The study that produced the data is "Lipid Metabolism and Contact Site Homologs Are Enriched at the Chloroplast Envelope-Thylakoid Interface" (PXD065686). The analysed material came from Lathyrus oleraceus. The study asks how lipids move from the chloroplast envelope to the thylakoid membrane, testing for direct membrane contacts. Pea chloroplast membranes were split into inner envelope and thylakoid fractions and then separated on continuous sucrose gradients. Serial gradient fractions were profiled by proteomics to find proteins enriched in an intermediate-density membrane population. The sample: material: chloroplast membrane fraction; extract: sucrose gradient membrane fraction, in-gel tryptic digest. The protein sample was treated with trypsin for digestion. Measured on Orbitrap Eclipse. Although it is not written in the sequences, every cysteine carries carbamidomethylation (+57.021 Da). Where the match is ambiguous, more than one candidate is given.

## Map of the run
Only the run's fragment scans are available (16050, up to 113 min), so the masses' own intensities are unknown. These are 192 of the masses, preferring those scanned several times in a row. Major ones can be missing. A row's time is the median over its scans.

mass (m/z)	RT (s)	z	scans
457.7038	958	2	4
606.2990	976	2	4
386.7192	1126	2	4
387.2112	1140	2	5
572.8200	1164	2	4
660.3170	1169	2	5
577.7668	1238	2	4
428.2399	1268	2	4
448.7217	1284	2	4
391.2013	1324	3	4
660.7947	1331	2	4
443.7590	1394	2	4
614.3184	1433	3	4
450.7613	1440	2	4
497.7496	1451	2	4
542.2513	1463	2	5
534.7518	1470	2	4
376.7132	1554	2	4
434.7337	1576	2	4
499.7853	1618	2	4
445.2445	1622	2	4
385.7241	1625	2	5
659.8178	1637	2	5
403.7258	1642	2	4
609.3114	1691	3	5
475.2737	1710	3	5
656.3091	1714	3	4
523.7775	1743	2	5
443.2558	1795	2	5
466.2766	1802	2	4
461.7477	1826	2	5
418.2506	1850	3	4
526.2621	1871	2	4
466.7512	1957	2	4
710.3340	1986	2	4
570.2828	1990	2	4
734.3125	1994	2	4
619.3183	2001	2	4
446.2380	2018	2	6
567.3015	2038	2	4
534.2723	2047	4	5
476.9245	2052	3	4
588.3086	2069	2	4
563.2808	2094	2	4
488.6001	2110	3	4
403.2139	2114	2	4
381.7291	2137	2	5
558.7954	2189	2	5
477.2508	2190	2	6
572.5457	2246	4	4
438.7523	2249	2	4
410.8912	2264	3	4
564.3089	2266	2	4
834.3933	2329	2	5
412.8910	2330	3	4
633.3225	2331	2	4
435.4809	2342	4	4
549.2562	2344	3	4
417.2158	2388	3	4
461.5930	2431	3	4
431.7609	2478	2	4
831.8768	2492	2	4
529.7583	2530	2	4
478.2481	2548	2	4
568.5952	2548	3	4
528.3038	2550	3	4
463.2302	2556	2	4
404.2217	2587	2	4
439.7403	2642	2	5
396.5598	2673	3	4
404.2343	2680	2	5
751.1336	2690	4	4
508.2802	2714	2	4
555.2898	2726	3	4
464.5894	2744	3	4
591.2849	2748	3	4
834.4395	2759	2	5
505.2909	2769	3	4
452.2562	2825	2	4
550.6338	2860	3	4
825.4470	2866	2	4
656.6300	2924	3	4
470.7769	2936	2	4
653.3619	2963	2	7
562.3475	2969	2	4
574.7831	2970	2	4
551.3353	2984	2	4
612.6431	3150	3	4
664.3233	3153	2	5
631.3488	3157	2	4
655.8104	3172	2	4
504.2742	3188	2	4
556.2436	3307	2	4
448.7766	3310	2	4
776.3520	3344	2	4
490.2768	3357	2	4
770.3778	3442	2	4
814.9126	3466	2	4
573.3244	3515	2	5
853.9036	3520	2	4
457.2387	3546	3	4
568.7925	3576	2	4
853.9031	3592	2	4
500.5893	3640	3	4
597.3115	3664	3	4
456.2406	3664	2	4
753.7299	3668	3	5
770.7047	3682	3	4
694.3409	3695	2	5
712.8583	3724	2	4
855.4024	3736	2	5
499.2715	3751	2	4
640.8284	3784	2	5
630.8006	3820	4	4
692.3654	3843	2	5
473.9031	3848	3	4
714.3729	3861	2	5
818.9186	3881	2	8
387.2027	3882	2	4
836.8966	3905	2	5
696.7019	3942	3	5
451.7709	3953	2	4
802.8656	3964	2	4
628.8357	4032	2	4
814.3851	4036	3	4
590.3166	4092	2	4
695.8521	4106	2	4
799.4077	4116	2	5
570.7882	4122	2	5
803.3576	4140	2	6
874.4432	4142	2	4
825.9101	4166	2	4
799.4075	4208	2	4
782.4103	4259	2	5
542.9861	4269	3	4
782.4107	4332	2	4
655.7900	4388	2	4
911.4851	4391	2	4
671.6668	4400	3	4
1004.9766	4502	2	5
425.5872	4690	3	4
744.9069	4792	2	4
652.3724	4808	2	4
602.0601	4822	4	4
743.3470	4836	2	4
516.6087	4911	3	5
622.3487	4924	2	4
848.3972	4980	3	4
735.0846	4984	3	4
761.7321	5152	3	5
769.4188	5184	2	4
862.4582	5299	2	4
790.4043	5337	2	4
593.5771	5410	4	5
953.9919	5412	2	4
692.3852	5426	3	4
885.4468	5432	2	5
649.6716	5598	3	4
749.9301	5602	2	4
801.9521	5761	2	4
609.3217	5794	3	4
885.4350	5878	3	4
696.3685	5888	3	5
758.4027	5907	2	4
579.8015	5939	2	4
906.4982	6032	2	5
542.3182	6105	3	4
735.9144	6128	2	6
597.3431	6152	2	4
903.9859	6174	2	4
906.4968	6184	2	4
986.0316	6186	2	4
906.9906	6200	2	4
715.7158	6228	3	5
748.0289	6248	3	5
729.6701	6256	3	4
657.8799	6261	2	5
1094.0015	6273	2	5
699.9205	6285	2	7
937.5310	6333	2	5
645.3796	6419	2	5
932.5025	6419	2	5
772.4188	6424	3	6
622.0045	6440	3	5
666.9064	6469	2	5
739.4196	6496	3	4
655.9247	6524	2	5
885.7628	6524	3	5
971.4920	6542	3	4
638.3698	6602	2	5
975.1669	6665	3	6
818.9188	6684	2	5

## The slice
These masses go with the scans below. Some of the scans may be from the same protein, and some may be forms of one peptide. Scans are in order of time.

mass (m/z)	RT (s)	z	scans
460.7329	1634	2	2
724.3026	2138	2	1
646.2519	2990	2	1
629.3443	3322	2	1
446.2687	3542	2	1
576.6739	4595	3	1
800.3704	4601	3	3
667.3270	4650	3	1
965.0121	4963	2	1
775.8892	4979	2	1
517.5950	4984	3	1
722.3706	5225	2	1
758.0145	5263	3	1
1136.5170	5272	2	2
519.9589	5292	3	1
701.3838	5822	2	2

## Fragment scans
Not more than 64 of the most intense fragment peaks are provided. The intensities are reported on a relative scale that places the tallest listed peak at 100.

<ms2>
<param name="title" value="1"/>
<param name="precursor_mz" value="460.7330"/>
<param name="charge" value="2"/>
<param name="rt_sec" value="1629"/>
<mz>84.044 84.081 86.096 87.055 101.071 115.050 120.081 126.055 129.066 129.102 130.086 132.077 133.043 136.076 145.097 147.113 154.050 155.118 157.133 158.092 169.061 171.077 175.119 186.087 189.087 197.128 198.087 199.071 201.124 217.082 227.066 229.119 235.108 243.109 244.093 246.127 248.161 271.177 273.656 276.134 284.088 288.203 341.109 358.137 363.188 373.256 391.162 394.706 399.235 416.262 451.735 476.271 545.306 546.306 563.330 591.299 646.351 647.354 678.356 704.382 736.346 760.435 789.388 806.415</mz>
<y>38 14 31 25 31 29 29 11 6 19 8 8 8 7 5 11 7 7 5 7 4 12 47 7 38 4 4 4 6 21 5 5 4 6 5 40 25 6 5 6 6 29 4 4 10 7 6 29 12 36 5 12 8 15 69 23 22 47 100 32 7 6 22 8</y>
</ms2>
Assignments:
147.113,y1 +K
248.161,y2 +T
363.188,y3 +D
476.271,y4 +L
591.299,y5 +D
704.382,y6 +I
217.082,b2 +SE
129.102,y1-H2O
130.086,y1-NH3
199.071,b2-H2O
189.087,a2
84.044,E-H2O immonium
84.081,K-NH3 immonium
86.096,L/I immonium
Likeliest peptide: SEIDLDTK
Certainty: very strong
Not ruled out: n/a
Source protein: Rho termination factor-like N-terminal domain-containing protein (KIW84_061499, A0A9D5A4I8)
Another precursor seems to contribute: GGQDFQIR [z=2] - b2 115.050, y1 175.119, b3 243.109, y2 288.203, b4 358.137, y3 416.262, y4 563.330, y5 678.356, y6 806.415

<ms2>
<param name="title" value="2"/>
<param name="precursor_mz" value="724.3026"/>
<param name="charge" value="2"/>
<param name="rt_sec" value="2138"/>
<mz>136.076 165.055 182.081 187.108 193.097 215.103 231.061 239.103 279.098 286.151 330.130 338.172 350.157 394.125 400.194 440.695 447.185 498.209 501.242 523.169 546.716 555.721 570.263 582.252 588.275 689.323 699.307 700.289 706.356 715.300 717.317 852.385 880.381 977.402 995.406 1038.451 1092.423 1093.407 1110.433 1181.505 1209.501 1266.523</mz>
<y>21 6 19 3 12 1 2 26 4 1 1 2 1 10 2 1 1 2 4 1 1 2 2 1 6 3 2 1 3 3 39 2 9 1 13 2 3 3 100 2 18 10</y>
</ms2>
Assignments:
182.081,y1 +Y
239.103,y2 +G
338.172,y3 +V
286.151,b2 +RE
400.194,b3 +N
501.242,b4 +T
588.275,b5 +S
717.317,b6 +E
880.381,b7 +Y
440.695,b7++
995.406,b8 +D
498.209,b8++
1110.433,b9 +D
555.721,b9++
1209.501,b10 +V
1266.523,b11 +G
570.263,b5-H2O
699.307,b6-H2O
700.289,b6-NH3
350.157,b6-H2O++
977.402,b8-H2O
1092.423,b9-H2O
1093.407,b9-NH3
546.716,b9-H2O++
689.323,a6
852.385,a7
1181.505,a10
715.300,precursor-H2O++
187.108,int(DV-CO)
215.103,int(DV)
231.061,int(DD)
279.098,int(YD)
330.130,int(DDV)
394.125,int(YDD)
523.169,int(EYDD)
136.076,Y immonium
Likeliest peptide: RENTSEYDDVGY
Certainty: very strong
Not ruled out: n/a
Source protein: Uncharacterized protein (KIW84_073813, A0A9D4ZW25)

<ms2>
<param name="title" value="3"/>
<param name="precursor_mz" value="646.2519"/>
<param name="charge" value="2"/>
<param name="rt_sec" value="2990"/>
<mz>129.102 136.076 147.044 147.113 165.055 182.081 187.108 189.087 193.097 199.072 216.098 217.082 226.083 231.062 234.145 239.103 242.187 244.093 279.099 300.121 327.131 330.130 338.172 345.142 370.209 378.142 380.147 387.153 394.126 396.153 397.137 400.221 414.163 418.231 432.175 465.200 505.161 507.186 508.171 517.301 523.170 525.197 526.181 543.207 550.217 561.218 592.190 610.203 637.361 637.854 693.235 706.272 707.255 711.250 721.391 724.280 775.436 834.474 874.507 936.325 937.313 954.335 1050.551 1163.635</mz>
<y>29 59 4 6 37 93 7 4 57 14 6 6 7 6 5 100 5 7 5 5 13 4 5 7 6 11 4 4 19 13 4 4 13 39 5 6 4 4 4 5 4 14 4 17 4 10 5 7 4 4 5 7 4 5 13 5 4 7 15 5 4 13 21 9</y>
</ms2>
Relative to scan 2, the neutral mass is about 156.10 Da lighter. The peaks in common include scan 2's y1, y2 and y3. Moved by the same mass: scan 2's b3 to 244.093 (b2 here), b4 to 345.142 (b3 here), b5 to 432.175 (b4 here), b6 to 561.218 (b5 here), b7 to 724.280 (b6 here).
Assignments:
182.081,y1 +Y
239.103,y2 +G
338.172,y3 +V
244.093,b2 +EN
345.142,b3 +T
432.175,b4 +S
561.218,b5 +E
724.280,b6 +Y
954.335,b8 +DD
550.217,y5-H2O
226.083,b2-H2O
327.131,b3-H2O
414.163,b4-H2O
543.207,b5-H2O
706.272,b6-H2O
707.255,b6-NH3
936.325,b8-H2O
937.313,b8-NH3
216.098,a2
189.087,int(TS)
199.072,int(SE-H2O)
217.082,int(SE)
231.062,int(DD)
279.099,int(YD)
330.130,int(DDV)
380.147,int(SEY)
387.153,int(DDVG)
394.126,int(YDD)
523.170,int(EYDD)
136.076,Y immonium
Likeliest peptide: ENTSEYDDVGY
Certainty: very strong
Not ruled out: n/a
Source protein: Uncharacterized protein (KIW84_073813, A0A9D4ZW25)

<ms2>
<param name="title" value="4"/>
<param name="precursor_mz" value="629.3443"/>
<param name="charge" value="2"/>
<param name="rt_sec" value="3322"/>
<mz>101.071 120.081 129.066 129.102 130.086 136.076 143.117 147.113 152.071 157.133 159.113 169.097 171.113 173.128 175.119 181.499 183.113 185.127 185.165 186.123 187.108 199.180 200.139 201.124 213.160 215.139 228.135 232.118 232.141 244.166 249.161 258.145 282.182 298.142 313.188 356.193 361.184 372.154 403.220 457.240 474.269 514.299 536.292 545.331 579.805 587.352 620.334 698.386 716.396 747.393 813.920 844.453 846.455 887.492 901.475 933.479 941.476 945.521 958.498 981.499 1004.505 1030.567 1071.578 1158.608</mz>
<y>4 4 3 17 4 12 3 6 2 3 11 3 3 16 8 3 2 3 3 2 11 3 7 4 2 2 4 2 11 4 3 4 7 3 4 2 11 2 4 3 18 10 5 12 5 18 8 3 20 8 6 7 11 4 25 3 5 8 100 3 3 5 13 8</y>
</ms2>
Assignments:
175.119,y1 +R
232.141,y2 +G
361.184,y3 +E
474.269,y4 +I
587.352,y5 +I
716.396,y6 +E
844.453,y7 +Q
901.475,y8 +G
958.498,y9 +G
1071.578,y10 +I
536.292,y10++
1158.608,y11 +S
579.805,y11++
187.108,b2 +VS
457.240,y4-NH3
698.386,y6-H2O
941.476,y9-NH3
169.097,b2-H2O
282.182,b3-H2O
159.113,a2
620.334,precursor-H2O++
143.117,int(IG-CO)
171.113,int(IG)
173.128,int(SI-CO)
183.113,int(SI-H2O)
201.124,int(SI)
228.135,int(IGG)
258.145,int(SIG)
356.193,int(IGGQ)
372.154,int(GGQE)
101.071,Q immonium
Likeliest peptide: VSIGGQEIIEGR
Certainty: very strong
Not ruled out: n/a
Source protein: SET domain-containing protein (KIW84_070285, A0A9D4ZTF8)

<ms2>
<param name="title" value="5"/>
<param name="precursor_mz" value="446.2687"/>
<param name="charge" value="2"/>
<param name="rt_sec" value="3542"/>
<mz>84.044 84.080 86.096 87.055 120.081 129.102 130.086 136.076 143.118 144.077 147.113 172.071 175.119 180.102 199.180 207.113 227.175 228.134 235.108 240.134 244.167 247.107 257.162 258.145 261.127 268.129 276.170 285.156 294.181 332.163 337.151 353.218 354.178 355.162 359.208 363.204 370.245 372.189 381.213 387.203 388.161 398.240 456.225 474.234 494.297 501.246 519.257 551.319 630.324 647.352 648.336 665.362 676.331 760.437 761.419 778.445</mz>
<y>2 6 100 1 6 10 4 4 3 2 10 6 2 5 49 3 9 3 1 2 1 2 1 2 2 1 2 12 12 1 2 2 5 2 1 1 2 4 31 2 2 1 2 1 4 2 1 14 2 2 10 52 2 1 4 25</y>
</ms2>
Assignments:
147.113,y1 +K
294.181,y2 +F
381.213,y3 +S
494.297,y4 +I
551.319,y5 +G
665.362,y6 +N
778.445,y7 +L
227.175,b2 +IL
398.240,b4 +NG
129.102,y1-H2O
130.086,y1-NH3
276.170,y2-H2O
363.204,y3-H2O
647.352,y6-H2O
648.336,y6-NH3
760.437,y7-H2O
761.419,y7-NH3
199.180,a2
370.245,a4
144.077,int(NG-CO)
172.071,int(NG)
207.113,int(SF-CO)
228.134,int(LN)
235.108,int(SF)
240.134,int(GIS-H2O)
258.145,int(GIS)
285.156,int(LNG)
372.189,int(NGIS)
84.080,K-NH3 immonium
86.096,L/I immonium
87.055,N immonium
120.081,F immonium
Likeliest peptide: ILNGISFK
Certainty: very strong
Not ruled out: n/a
Source protein: Protein TRIGALACTOSYLDIACYLGLYCEROL 3 (KIW84_033443, A0A9D4XVZ3)

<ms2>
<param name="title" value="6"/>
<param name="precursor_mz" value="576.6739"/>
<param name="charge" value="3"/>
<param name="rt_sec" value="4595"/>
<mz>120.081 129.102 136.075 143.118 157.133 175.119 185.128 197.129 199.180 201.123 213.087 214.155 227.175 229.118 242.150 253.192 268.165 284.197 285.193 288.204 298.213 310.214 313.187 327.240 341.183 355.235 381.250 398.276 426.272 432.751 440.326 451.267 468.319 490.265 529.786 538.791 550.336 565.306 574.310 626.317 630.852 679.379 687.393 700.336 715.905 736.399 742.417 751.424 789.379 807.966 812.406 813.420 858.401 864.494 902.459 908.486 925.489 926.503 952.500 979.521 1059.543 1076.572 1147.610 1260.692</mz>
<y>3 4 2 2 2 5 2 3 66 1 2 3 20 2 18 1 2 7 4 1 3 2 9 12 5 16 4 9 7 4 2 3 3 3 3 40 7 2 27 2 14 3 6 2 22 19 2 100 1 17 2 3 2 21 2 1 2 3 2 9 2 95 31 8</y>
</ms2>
Assignments:
175.119,y1 +R
288.204,y2 +I
451.267,y3 +Y
550.336,y4 +V
679.379,y5 +E
736.399,y6 +G
864.494,y7 +K
432.751,y7++
979.521,y8 +D
490.265,y8++
1076.572,y9 +P
538.791,y9++
1147.610,y10 +A
574.310,y10++
1260.692,y11 +L
630.852,y11++
687.393,y12++ +L
715.905,y13++ +G
751.424,y14++ +A
807.966,y15++ +I
227.175,b2 +II
298.213,b3 +A
355.235,b4 +G
468.319,b5 +L
1059.543,y9-NH3
529.786,y9-H2O++
565.306,y10-H2O++
742.417,y14-H2O++
199.180,a2
327.240,a4
440.326,a5
157.133,int(IA-CO)
185.128,int(IA)
201.123,int(EV-CO)
213.087,int(PD)
229.118,int(EV)
242.150,int(IAG)
284.197,int(GLL)
341.183,int(PDK)
626.317,int(PDKGEV)
136.075,Y immonium
Likeliest peptide: IIAGLLAPDKGEVYIR
Certainty: very strong
Not ruled out: n/a
Source protein: Protein TRIGALACTOSYLDIACYLGLYCEROL 3 (KIW84_033443, A0A9D4XVZ3)

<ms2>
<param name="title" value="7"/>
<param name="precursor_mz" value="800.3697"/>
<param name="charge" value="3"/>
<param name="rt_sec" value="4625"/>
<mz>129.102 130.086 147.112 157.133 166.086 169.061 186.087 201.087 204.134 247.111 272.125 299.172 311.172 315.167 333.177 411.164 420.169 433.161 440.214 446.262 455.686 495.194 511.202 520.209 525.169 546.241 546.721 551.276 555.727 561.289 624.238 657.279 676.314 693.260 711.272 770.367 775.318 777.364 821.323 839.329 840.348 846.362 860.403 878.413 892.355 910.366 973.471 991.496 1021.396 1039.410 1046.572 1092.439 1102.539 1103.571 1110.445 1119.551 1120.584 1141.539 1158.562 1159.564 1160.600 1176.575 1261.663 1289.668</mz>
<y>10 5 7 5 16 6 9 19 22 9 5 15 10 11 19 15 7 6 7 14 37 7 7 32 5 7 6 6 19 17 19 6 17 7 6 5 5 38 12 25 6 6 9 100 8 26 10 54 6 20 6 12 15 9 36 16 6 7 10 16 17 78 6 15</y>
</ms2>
Assignments:
147.112,y1 +K
204.134,y2 +G
333.177,y3 +E
446.262,y4 +L
561.289,y5 +D
676.314,y6 +D
777.364,y7 +T
878.413,y8 +T
991.496,y9 +L
1119.551,y10 +Q
1176.575,y11 +G
1289.668,y12 +L
247.111,b2 +VM[Oxidation]
495.194,b4 +TM[Oxidation]
624.238,b5 +E
711.272,b6 +S
839.329,b7 +Q
910.366,b8 +A
1039.410,b9 +E
1110.445,b10 +A
129.102,y1-H2O
130.086,y1-NH3
315.167,y3-H2O
860.403,y8-H2O
551.276,y10-H2O++
1158.562,y11-H2O
693.260,b6-H2O
821.323,b7-H2O
846.362,b8-CH4SO
892.355,b8-H2O
1021.396,b9-H2O
1092.439,b10-H2O
186.087,int(GQ)
201.087,int(AE)
272.125,int(AEA)
299.172,int(LGQ)
525.169,int(M[Oxidation]TM[Oxidation]E)
Likeliest peptide: VM[Oxidation]TM[Oxidation]ESQAEALGQLTTDDLEGK
Certainty: very strong
Not ruled out: n/a
Source protein: Membrane-associated protein VIPP1, chloroplastic (VIPP1, Q03943)

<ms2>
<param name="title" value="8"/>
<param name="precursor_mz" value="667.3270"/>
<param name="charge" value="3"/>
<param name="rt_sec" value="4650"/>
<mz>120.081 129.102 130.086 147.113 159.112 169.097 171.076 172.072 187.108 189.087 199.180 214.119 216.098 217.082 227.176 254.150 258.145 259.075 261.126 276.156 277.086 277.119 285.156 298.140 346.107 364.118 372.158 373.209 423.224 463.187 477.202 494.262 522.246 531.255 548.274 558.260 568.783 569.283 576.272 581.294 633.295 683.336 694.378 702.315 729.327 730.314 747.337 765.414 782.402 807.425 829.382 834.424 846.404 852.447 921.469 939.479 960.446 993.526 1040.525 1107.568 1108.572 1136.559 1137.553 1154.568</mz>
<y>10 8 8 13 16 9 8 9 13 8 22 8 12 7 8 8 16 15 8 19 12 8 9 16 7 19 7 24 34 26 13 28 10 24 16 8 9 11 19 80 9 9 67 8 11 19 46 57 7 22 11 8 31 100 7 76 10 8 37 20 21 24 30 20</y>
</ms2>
Assignments:
147.113,y1 +K
276.156,y2 +E
423.224,y3 +F
494.262,y4 +A
581.294,y5 +S
694.378,y6 +L
765.414,y7 +A
852.447,y8 +S
939.479,y9 +S
1040.525,y10 +T
1154.568,y11 +N
187.108,b2 +VS
463.187,b4 +EM[Oxidation]
576.272,b5 +L
633.295,b6 +G
747.337,b7 +N
846.404,b8 +V
960.446,b9 +N
129.102,y1-H2O
130.086,y1-NH3
258.145,y2-H2O
921.469,y9-H2O
1136.559,y11-H2O
1137.553,y11-NH3
568.783,y11-H2O++
169.097,b2-H2O
298.140,b3-H2O
558.260,b5-H2O
683.336,b7-CH4SO
729.327,b7-H2O
730.314,b7-NH3
782.402,b8-CH4SO
829.382,b8-NH3
159.112,a2
548.274,a5
171.076,int(TS-H2O)
172.072,int(GN)
189.087,int(TS)
214.119,int(NV)
216.098,int(NT)
217.082,int(SE)
259.075,int(EM[Oxidation]-H2O)
261.126,int(M[Oxidation]L)
277.086,int(EM[Oxidation])
277.119,int(FE)
285.156,int(LGN)
346.107,int(SEM[Oxidation]-H2O)
364.118,int(SEM[Oxidation])
477.202,int(SEM[Oxidation]L)
120.081,F immonium
569.283,y11-H2O++ iso1
Likeliest peptide: VSEM[Oxidation]LGNVNTSSALSAFEK
Certainty: very strong
Not ruled out: n/a
Source protein: Membrane-associated protein VIPP1, chloroplastic (VIPP1, Q03943)

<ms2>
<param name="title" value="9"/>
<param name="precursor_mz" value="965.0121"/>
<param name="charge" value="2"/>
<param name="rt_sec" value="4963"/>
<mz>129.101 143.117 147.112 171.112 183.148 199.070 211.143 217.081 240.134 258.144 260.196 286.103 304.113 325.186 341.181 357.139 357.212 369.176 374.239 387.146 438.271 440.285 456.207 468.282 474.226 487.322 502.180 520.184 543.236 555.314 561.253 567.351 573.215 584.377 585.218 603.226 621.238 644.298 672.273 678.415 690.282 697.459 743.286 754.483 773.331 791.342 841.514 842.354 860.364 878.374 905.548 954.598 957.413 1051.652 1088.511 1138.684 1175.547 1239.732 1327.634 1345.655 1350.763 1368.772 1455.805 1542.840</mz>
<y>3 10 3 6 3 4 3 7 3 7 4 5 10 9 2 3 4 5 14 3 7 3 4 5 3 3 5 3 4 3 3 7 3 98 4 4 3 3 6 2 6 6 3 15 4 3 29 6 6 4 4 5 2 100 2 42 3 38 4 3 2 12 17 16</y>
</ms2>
Assignments:
147.112,y1 +K
260.196,y2 +L
374.239,y3 +N
487.322,y4 +I
584.377,y5 +P
697.459,y6 +L
754.483,y7 +G
841.514,y8 +S
954.598,y9 +I
1051.652,y10 +P
1138.684,y11 +S
1239.732,y12 +T
1368.772,y13 +E
1455.805,y14 +S
1542.840,y15 +S
171.112,b2 +AV
258.144,b3 +S
561.253,b6 +ESS
791.342,b8 +ET
878.374,b9 +S
1088.511,b11 +PI
1175.547,b12 +S
1345.655,b14 +GL
129.101,y1-H2O
357.212,y3-NH3
567.351,y5-NH3
1350.763,y13-H2O
240.134,b3-H2O
369.176,b4-H2O
456.207,b5-H2O
543.236,b6-H2O
773.331,b8-H2O
860.364,b9-H2O
957.413,b10-H2O
1327.634,b14-H2O
143.117,a2
183.148,int(PI-CO)
199.070,int(SE-H2O)
211.143,int(PI)
217.081,int(SE)
286.103,int(SES-H2O)
304.113,int(SES)
325.186,int(PIN)
438.271,int(LPIN)
468.282,int(PISGL)
Likeliest peptide: AVSESSETSPISGLPINLK
Certainty: very strong
Not ruled out: n/a
Source protein: Enoyl-[acyl-carrier-protein] reductase [NADH], chloroplastic (KIW84_074015, A0A9D4VSL7)

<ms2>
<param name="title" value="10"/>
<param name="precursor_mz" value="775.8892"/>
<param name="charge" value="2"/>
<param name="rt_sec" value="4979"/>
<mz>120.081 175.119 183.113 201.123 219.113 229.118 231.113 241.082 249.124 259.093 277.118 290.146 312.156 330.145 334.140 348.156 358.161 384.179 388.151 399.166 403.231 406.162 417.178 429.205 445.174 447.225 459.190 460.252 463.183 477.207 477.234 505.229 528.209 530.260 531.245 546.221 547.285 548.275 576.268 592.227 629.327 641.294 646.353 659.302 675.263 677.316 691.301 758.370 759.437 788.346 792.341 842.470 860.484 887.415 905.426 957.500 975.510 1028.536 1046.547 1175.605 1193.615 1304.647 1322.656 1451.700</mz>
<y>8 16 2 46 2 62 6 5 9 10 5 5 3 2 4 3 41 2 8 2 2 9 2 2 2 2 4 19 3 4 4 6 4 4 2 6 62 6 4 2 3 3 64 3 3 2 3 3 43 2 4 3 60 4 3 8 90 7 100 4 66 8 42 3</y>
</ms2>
Assignments:
175.119,y1 +R
290.146,y2 +D
403.231,y3 +L
460.252,y4 +G
547.285,y5 +S
646.353,y6 +V
759.437,y7 +L
860.484,y8 +T
975.510,y9 +D
1046.547,y10 +A
1193.615,y11 +F
1322.656,y12 +E
1451.700,y13 +E
229.118,b2 +VE
358.161,b3 +E
505.229,b4 +F
576.268,b5 +A
792.341,b7 +DT
905.426,b8 +L
530.260,y5-NH3
629.327,y6-NH3
842.470,y8-H2O
957.500,y9-H2O
1028.536,y10-H2O
1175.605,y11-H2O
1304.647,y12-H2O
887.415,b8-H2O
201.123,a2
477.234,a4
548.275,a5
219.113,int(FA)
241.082,int(EE-H2O)
249.124,int(EF-CO)
259.093,int(EE)
277.118,int(EF)
330.145,int(EFA-H2O)
334.140,int(FAD)
348.156,int(EFA)
388.151,int(EEF-H2O)
406.162,int(EEF)
463.183,int(EFAD)
120.081,F immonium
Likeliest peptide: VEEFADTLVSGLDR
Certainty: very strong
Not ruled out: n/a
Source protein: PsbP domain-containing protein 3 (KIW84_050260, A0A9D4WJ57)

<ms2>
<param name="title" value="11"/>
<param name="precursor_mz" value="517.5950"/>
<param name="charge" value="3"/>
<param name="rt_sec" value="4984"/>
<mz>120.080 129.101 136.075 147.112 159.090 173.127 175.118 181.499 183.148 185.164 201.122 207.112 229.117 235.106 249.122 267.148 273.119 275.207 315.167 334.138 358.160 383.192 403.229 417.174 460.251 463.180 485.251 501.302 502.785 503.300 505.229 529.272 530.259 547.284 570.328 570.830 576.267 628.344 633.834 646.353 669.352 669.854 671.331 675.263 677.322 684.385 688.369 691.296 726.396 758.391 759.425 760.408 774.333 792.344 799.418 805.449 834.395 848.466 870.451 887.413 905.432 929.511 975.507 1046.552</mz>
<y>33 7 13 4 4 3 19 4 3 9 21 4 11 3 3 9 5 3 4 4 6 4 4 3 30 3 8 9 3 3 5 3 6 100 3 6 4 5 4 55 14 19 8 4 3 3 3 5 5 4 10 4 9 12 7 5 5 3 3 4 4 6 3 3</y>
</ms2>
Same neutral mass as scan 10, at another charge and at about the same time. Recurring here: scan 10's y1, y3, y4, y5, y6, y7, y9 and y10.
Assignments:
175.118,y1 +R
403.229,y3 +LD
460.251,y4 +G
547.284,y5 +S
646.353,y6 +V
759.425,y7 +L
975.507,y9 +DT
1046.552,y10 +A
229.117,b2 +VE
358.160,b3 +E
505.229,b4 +F
576.267,b5 +A
691.296,b6 +D
792.344,b7 +T
905.432,b8 +L
273.119,y2-NH3
529.272,y5-H2O
530.259,y5-NH3
628.344,y6-H2O
315.167,y6-NH3++
774.333,b7-H2O
887.413,b8-H2O
201.122,a2
334.138,int(FAD)
463.180,int(EFAD)
120.080,F immonium
Likeliest peptide: VEEFADTLVSGLDR
Certainty: very strong
Not ruled out: n/a
Source protein: PsbP domain-containing protein 3 (KIW84_050260, A0A9D4WJ57)

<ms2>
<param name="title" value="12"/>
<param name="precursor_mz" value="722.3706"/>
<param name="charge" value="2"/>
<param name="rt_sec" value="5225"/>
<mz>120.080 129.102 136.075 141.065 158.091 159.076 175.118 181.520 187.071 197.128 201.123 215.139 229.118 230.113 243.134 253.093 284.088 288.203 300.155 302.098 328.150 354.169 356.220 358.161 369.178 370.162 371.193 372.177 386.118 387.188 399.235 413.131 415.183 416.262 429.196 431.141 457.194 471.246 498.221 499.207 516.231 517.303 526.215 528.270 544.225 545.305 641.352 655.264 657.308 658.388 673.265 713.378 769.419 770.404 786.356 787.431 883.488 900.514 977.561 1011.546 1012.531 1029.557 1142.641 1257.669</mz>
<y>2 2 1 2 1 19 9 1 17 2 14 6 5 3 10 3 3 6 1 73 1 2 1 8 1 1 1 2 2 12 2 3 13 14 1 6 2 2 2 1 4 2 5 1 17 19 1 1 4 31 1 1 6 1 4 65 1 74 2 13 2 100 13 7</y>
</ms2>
Assignments:
175.118,y1 +R
288.203,y2 +L
416.262,y3 +Q
545.305,y4 +E
658.388,y5 +L
787.431,y6 +E
900.514,y7 +I
1029.557,y8 +E
1142.641,y9 +I
1257.669,y10 +D
187.071,b2 +DA
302.098,b3 +D
415.183,b4 +I
544.225,b5 +E
657.308,b6 +I
786.356,b7 +E
158.091,y1-NH3
399.235,y3-NH3
769.419,y6-H2O
770.404,y6-NH3
883.488,y7-NH3
1011.546,y8-H2O
1012.531,y8-NH3
284.088,b3-H2O
526.215,b5-H2O
159.076,a2
387.188,a4
516.231,a5
201.123,int(DI-CO)
215.139,int(IE-CO)
229.118,int(DI)
243.134,int(IE)
300.155,int(ADI)
356.220,int(IEI)
358.161,int(DIE)
371.193,int(LEQ)
372.177,int(EIE)
429.196,int(ADIE)
471.246,int(DIEI)
Likeliest peptide: DADIEIELEQLR
Certainty: very strong
Not ruled out: n/a
Source protein: Membrane-associated protein VIPP1, chloroplastic (VIPP1, Q03943)

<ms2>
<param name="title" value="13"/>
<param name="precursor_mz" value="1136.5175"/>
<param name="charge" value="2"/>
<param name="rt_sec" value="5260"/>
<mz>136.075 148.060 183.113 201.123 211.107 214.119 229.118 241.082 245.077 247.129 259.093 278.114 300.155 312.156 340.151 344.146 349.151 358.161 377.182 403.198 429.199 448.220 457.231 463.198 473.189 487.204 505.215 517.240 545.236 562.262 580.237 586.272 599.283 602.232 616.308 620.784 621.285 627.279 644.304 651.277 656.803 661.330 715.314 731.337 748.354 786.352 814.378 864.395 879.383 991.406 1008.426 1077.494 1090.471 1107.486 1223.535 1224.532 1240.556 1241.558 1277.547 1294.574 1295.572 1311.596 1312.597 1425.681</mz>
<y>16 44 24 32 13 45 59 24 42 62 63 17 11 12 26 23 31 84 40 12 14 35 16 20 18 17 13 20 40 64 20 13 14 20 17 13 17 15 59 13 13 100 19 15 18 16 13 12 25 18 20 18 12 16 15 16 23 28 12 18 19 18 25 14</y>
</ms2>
Assignments:
148.060,y1 +E
247.129,y2 +V
505.215,y4 +EE
214.119,b2 +VN
377.182,b3 +Y
448.220,b4 +A
562.262,b5 +N
661.330,b6 +V
1077.494,b10
1240.556,b11 +Y
1311.596,b12 +A
229.118,y2-H2O
358.161,y3-H2O
487.204,y4-H2O
586.272,y5-H2O
715.314,y6-H2O
545.236,b5-NH3
644.304,b6-NH3
731.337,b7-NH3
1223.535,b11-NH3
1294.574,b12-NH3
241.082,int(EE-H2O)
245.077,int(DE)
259.093,int(EE)
278.114,int(NY)
300.155,int(ALD)
344.146,int(DEV)
349.151,int(NYA)
429.199,int(ALDE)
457.231,int(LDEV)
473.189,int(DEVE)
136.075,Y immonium
1224.532,b11-NH3 iso1
1241.558,b11 iso1
1295.572,b12-NH3 iso1
1312.597,b12 iso1
Likeliest peptide: VNYANVSTNNYALDEVEEVE
Certainty: very strong
Not ruled out: n/a
Source protein: Uncharacterized protein (KIW84_061780, A0A9D4W584)

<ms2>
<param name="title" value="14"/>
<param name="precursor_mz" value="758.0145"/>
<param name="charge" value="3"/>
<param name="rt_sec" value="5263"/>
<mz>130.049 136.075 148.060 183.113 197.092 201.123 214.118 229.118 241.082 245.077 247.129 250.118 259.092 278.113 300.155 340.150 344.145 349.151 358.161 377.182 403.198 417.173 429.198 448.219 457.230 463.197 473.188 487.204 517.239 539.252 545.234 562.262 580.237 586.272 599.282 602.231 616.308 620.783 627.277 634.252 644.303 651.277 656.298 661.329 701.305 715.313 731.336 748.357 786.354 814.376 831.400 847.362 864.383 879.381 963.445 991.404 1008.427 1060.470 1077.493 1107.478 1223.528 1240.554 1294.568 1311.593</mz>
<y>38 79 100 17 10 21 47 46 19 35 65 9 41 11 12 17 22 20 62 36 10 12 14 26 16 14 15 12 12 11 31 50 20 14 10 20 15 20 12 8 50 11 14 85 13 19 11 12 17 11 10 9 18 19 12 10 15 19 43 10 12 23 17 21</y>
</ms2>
Same neutral mass as scan 13, in a different charge state and at about the same time. Shared peaks include that scan's b4, b5, b6, b10, b11, b12, y1 and y2.
Assignments:
148.060,y1 +E
247.129,y2 +V
214.118,b2 +VN
377.182,b3 +Y
448.219,b4 +A
562.262,b5 +N
661.329,b6 +V
748.357,b7 +S
963.445,b9 +TN
1077.493,b10 +N
1240.554,b11 +Y
1311.593,b12 +A
130.049,y1-H2O
229.118,y2-H2O
358.161,y3-H2O
487.204,y4-H2O
586.272,y5-H2O
715.313,y6-H2O
197.092,b2-NH3
545.234,b5-NH3
644.303,b6-NH3
731.336,b7-NH3
831.400,b8-H2O
1060.470,b10-NH3
1223.528,b11-NH3
1294.568,b12-NH3
241.082,int(EE-H2O)
245.077,int(DE)
250.118,int(NY-CO)
259.092,int(EE)
278.113,int(NY)
300.155,int(ALD)
344.145,int(DEV)
349.151,int(NYA)
417.173,int(STNN)
429.198,int(ALDE)
457.230,int(LDEV)
473.188,int(DEVE)
136.075,Y immonium
Likeliest peptide: VNYANVSTNNYALDEVEEVE
Certainty: very strong
Not ruled out: n/a
Source protein: Uncharacterized protein (KIW84_061780, A0A9D4W584)

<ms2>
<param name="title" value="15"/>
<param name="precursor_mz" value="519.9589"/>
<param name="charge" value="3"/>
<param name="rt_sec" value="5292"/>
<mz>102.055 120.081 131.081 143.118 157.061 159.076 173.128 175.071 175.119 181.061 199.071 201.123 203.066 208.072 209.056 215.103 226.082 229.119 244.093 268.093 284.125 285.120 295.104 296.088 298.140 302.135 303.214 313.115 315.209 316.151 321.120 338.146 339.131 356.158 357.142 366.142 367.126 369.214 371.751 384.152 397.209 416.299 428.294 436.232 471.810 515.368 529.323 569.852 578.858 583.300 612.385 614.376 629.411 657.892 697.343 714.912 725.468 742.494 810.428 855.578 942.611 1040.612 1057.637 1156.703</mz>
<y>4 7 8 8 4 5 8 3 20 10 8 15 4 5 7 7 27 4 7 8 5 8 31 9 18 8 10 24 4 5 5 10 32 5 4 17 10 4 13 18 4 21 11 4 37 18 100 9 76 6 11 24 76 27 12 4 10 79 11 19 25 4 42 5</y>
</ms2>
Assignments:
175.119,y1 +R
303.214,y2 +K
416.299,y3 +L
515.368,y4 +V
629.411,y5 +N
315.209,y5++
742.494,y6 +L
371.751,y6++
855.578,y7 +L
428.294,y7++
942.611,y8 +S
471.810,y8++
1057.637,y9 +D
529.323,y9++
1156.703,y10 +V
578.858,y10++
614.376,y11++ +A
657.892,y12++ +S
714.912,y13++ +N
244.093,b2 +EN
612.385,y5-NH3
725.468,y6-NH3
1040.612,y9-NH3
569.852,y10-H2O++
226.082,b2-H2O
313.115,b3-H2O
384.152,b4-H2O
102.055,a1
131.081,int(SA-CO)
159.076,int(SA)
173.128,int(SL-CO)
175.071,int(DS-CO)
201.123,int(SL)
203.066,int(DS)
215.103,int(VD)
284.125,int(VDS-H2O)
298.140,int(DSL-H2O)
302.135,int(VDS)
316.151,int(DSL)
Likeliest peptide: ENSAVDSLLNVLKR
Certainty: very strong
Not ruled out: n/a
Source protein: Rho termination factor-like N-terminal domain-containing protein (KIW84_061499, A0A9D5A4I8)

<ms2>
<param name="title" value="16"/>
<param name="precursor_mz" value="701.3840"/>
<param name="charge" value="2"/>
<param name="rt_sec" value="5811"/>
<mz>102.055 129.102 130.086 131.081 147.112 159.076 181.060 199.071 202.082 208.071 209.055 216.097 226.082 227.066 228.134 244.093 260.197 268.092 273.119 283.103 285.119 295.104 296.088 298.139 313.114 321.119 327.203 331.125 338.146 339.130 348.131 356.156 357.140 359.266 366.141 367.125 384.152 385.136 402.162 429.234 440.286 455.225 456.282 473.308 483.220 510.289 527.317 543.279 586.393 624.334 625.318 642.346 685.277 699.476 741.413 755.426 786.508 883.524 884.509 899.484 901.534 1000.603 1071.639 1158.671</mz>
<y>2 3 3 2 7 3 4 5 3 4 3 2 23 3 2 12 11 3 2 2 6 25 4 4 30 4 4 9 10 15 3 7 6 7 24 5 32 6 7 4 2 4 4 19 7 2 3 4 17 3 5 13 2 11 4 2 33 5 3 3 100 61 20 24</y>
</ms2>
Relative to scan 15, this peptide measures about 156.10 Da lighter. Shared peaks include scan 15's b2. Shifted by that mass: scan 15's y2 to 147.112 (y1 here), y3 to 260.197 (y2 here), y4 to 359.266 (y3 here), y5 to 473.308 (y4 here), y6 to 586.393 (y5 here).
Assignments:
147.112,y1 +K
260.197,y2 +L
359.266,y3 +V
473.308,y4 +N
586.393,y5 +L
699.476,y6 +L
786.508,y7 +S
901.534,y8 +D
1000.603,y9 +V
1071.639,y10 +A
1158.671,y11 +S
244.093,b2 +EN
331.125,b3 +S
402.162,b4 +A
129.102,y1-H2O
130.086,y1-NH3
456.282,y4-NH3
883.524,y8-H2O
884.509,y8-NH3
527.317,y10-H2O++
226.082,b2-H2O
227.066,b2-NH3
313.114,b3-H2O
384.152,b4-H2O
385.136,b4-NH3
483.220,b5-H2O
685.277,b7-H2O
102.055,a1
216.097,a2
131.081,int(SA-CO)
159.076,int(SA)
202.082,int(NS)
228.134,int(LN)
273.119,int(NSA)
327.203,int(LNV)
429.234,int(DSLL)
440.286,int(LLNV)
Likeliest peptide: ENSAVDSLLNVLK
Certainty: very strong
Not ruled out: n/a
Source protein: Rho termination factor-like N-terminal domain-containing protein (KIW84_061499, A0A9D5A4I8)

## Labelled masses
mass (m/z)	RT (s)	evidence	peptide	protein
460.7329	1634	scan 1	SEIDLDTK	Rho termination factor-like N-terminal domain-containing protein (A0A9D5A4I8)
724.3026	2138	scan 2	RENTSEYDDVGY	Uncharacterized protein (A0A9D4ZW25)
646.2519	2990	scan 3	ENTSEYDDVGY	Uncharacterized protein (A0A9D4ZW25)
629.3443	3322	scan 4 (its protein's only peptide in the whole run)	VSIGGQEIIEGR	SET domain-containing protein (A0A9D4ZTF8) (rests on one peptide)
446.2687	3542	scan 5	ILNGISFK	Protein TRIGALACTOSYLDIACYLGLYCEROL 3 (A0A9D4XVZ3)
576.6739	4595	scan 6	IIAGLLAPDKGEVYIR	Protein TRIGALACTOSYLDIACYLGLYCEROL 3 (A0A9D4XVZ3)
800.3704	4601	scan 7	VM[Oxidation]TM[Oxidation]ESQAEALGQLTTDDLEGK	VIPP1
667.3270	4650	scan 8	VSEM[Oxidation]LGNVNTSSALSAFEK	VIPP1
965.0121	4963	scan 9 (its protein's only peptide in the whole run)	AVSESSETSPISGLPINLK	Enoyl-[acyl-carrier-protein] reductase [NADH], chloroplastic (A0A9D4VSL7) (rests on one peptide)
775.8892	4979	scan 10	VEEFADTLVSGLDR	PsbP domain-containing protein 3 (A0A9D4WJ57)
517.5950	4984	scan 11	VEEFADTLVSGLDR	PsbP domain-containing protein 3 (A0A9D4WJ57)
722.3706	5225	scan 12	DADIEIELEQLR	VIPP1
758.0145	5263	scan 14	VNYANVSTNNYALDEVEEVE	Uncharacterized protein (A0A9D4W584)
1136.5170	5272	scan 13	VNYANVSTNNYALDEVEEVE	Uncharacterized protein (A0A9D4W584)
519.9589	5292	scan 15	ENSAVDSLLNVLKR	Rho termination factor-like N-terminal domain-containing protein (A0A9D5A4I8)
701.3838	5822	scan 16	ENSAVDSLLNVLK	Rho termination factor-like N-terminal domain-containing protein (A0A9D5A4I8)

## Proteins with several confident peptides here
- Scans 1, 15 and 16: 3 peptides of Rho termination factor-like N-terminal domain-containing protein (KIW84_061499, A0A9D5A4I8). These scans cover residues 166-179 and 296-303 of its 374 residues.
- Scans 2 and 3: 2 peptides of Uncharacterized protein (KIW84_073813, A0A9D4ZW25). These scans cover residues 246-257 of its 257 residues.
- Scans 5 and 6: 2 peptides of Protein TRIGALACTOSYLDIACYLGLYCEROL 3 (KIW84_033443, A0A9D4XVZ3). These scans cover residues 101-108 and 131-146 of its 347 residues.
- Scans 7, 8 and 12: 3 peptides of Membrane-associated protein VIPP1, chloroplastic (VIPP1, Q03943). These scans cover residues 212-230, 235-256 and 306-317 of its 323 residues.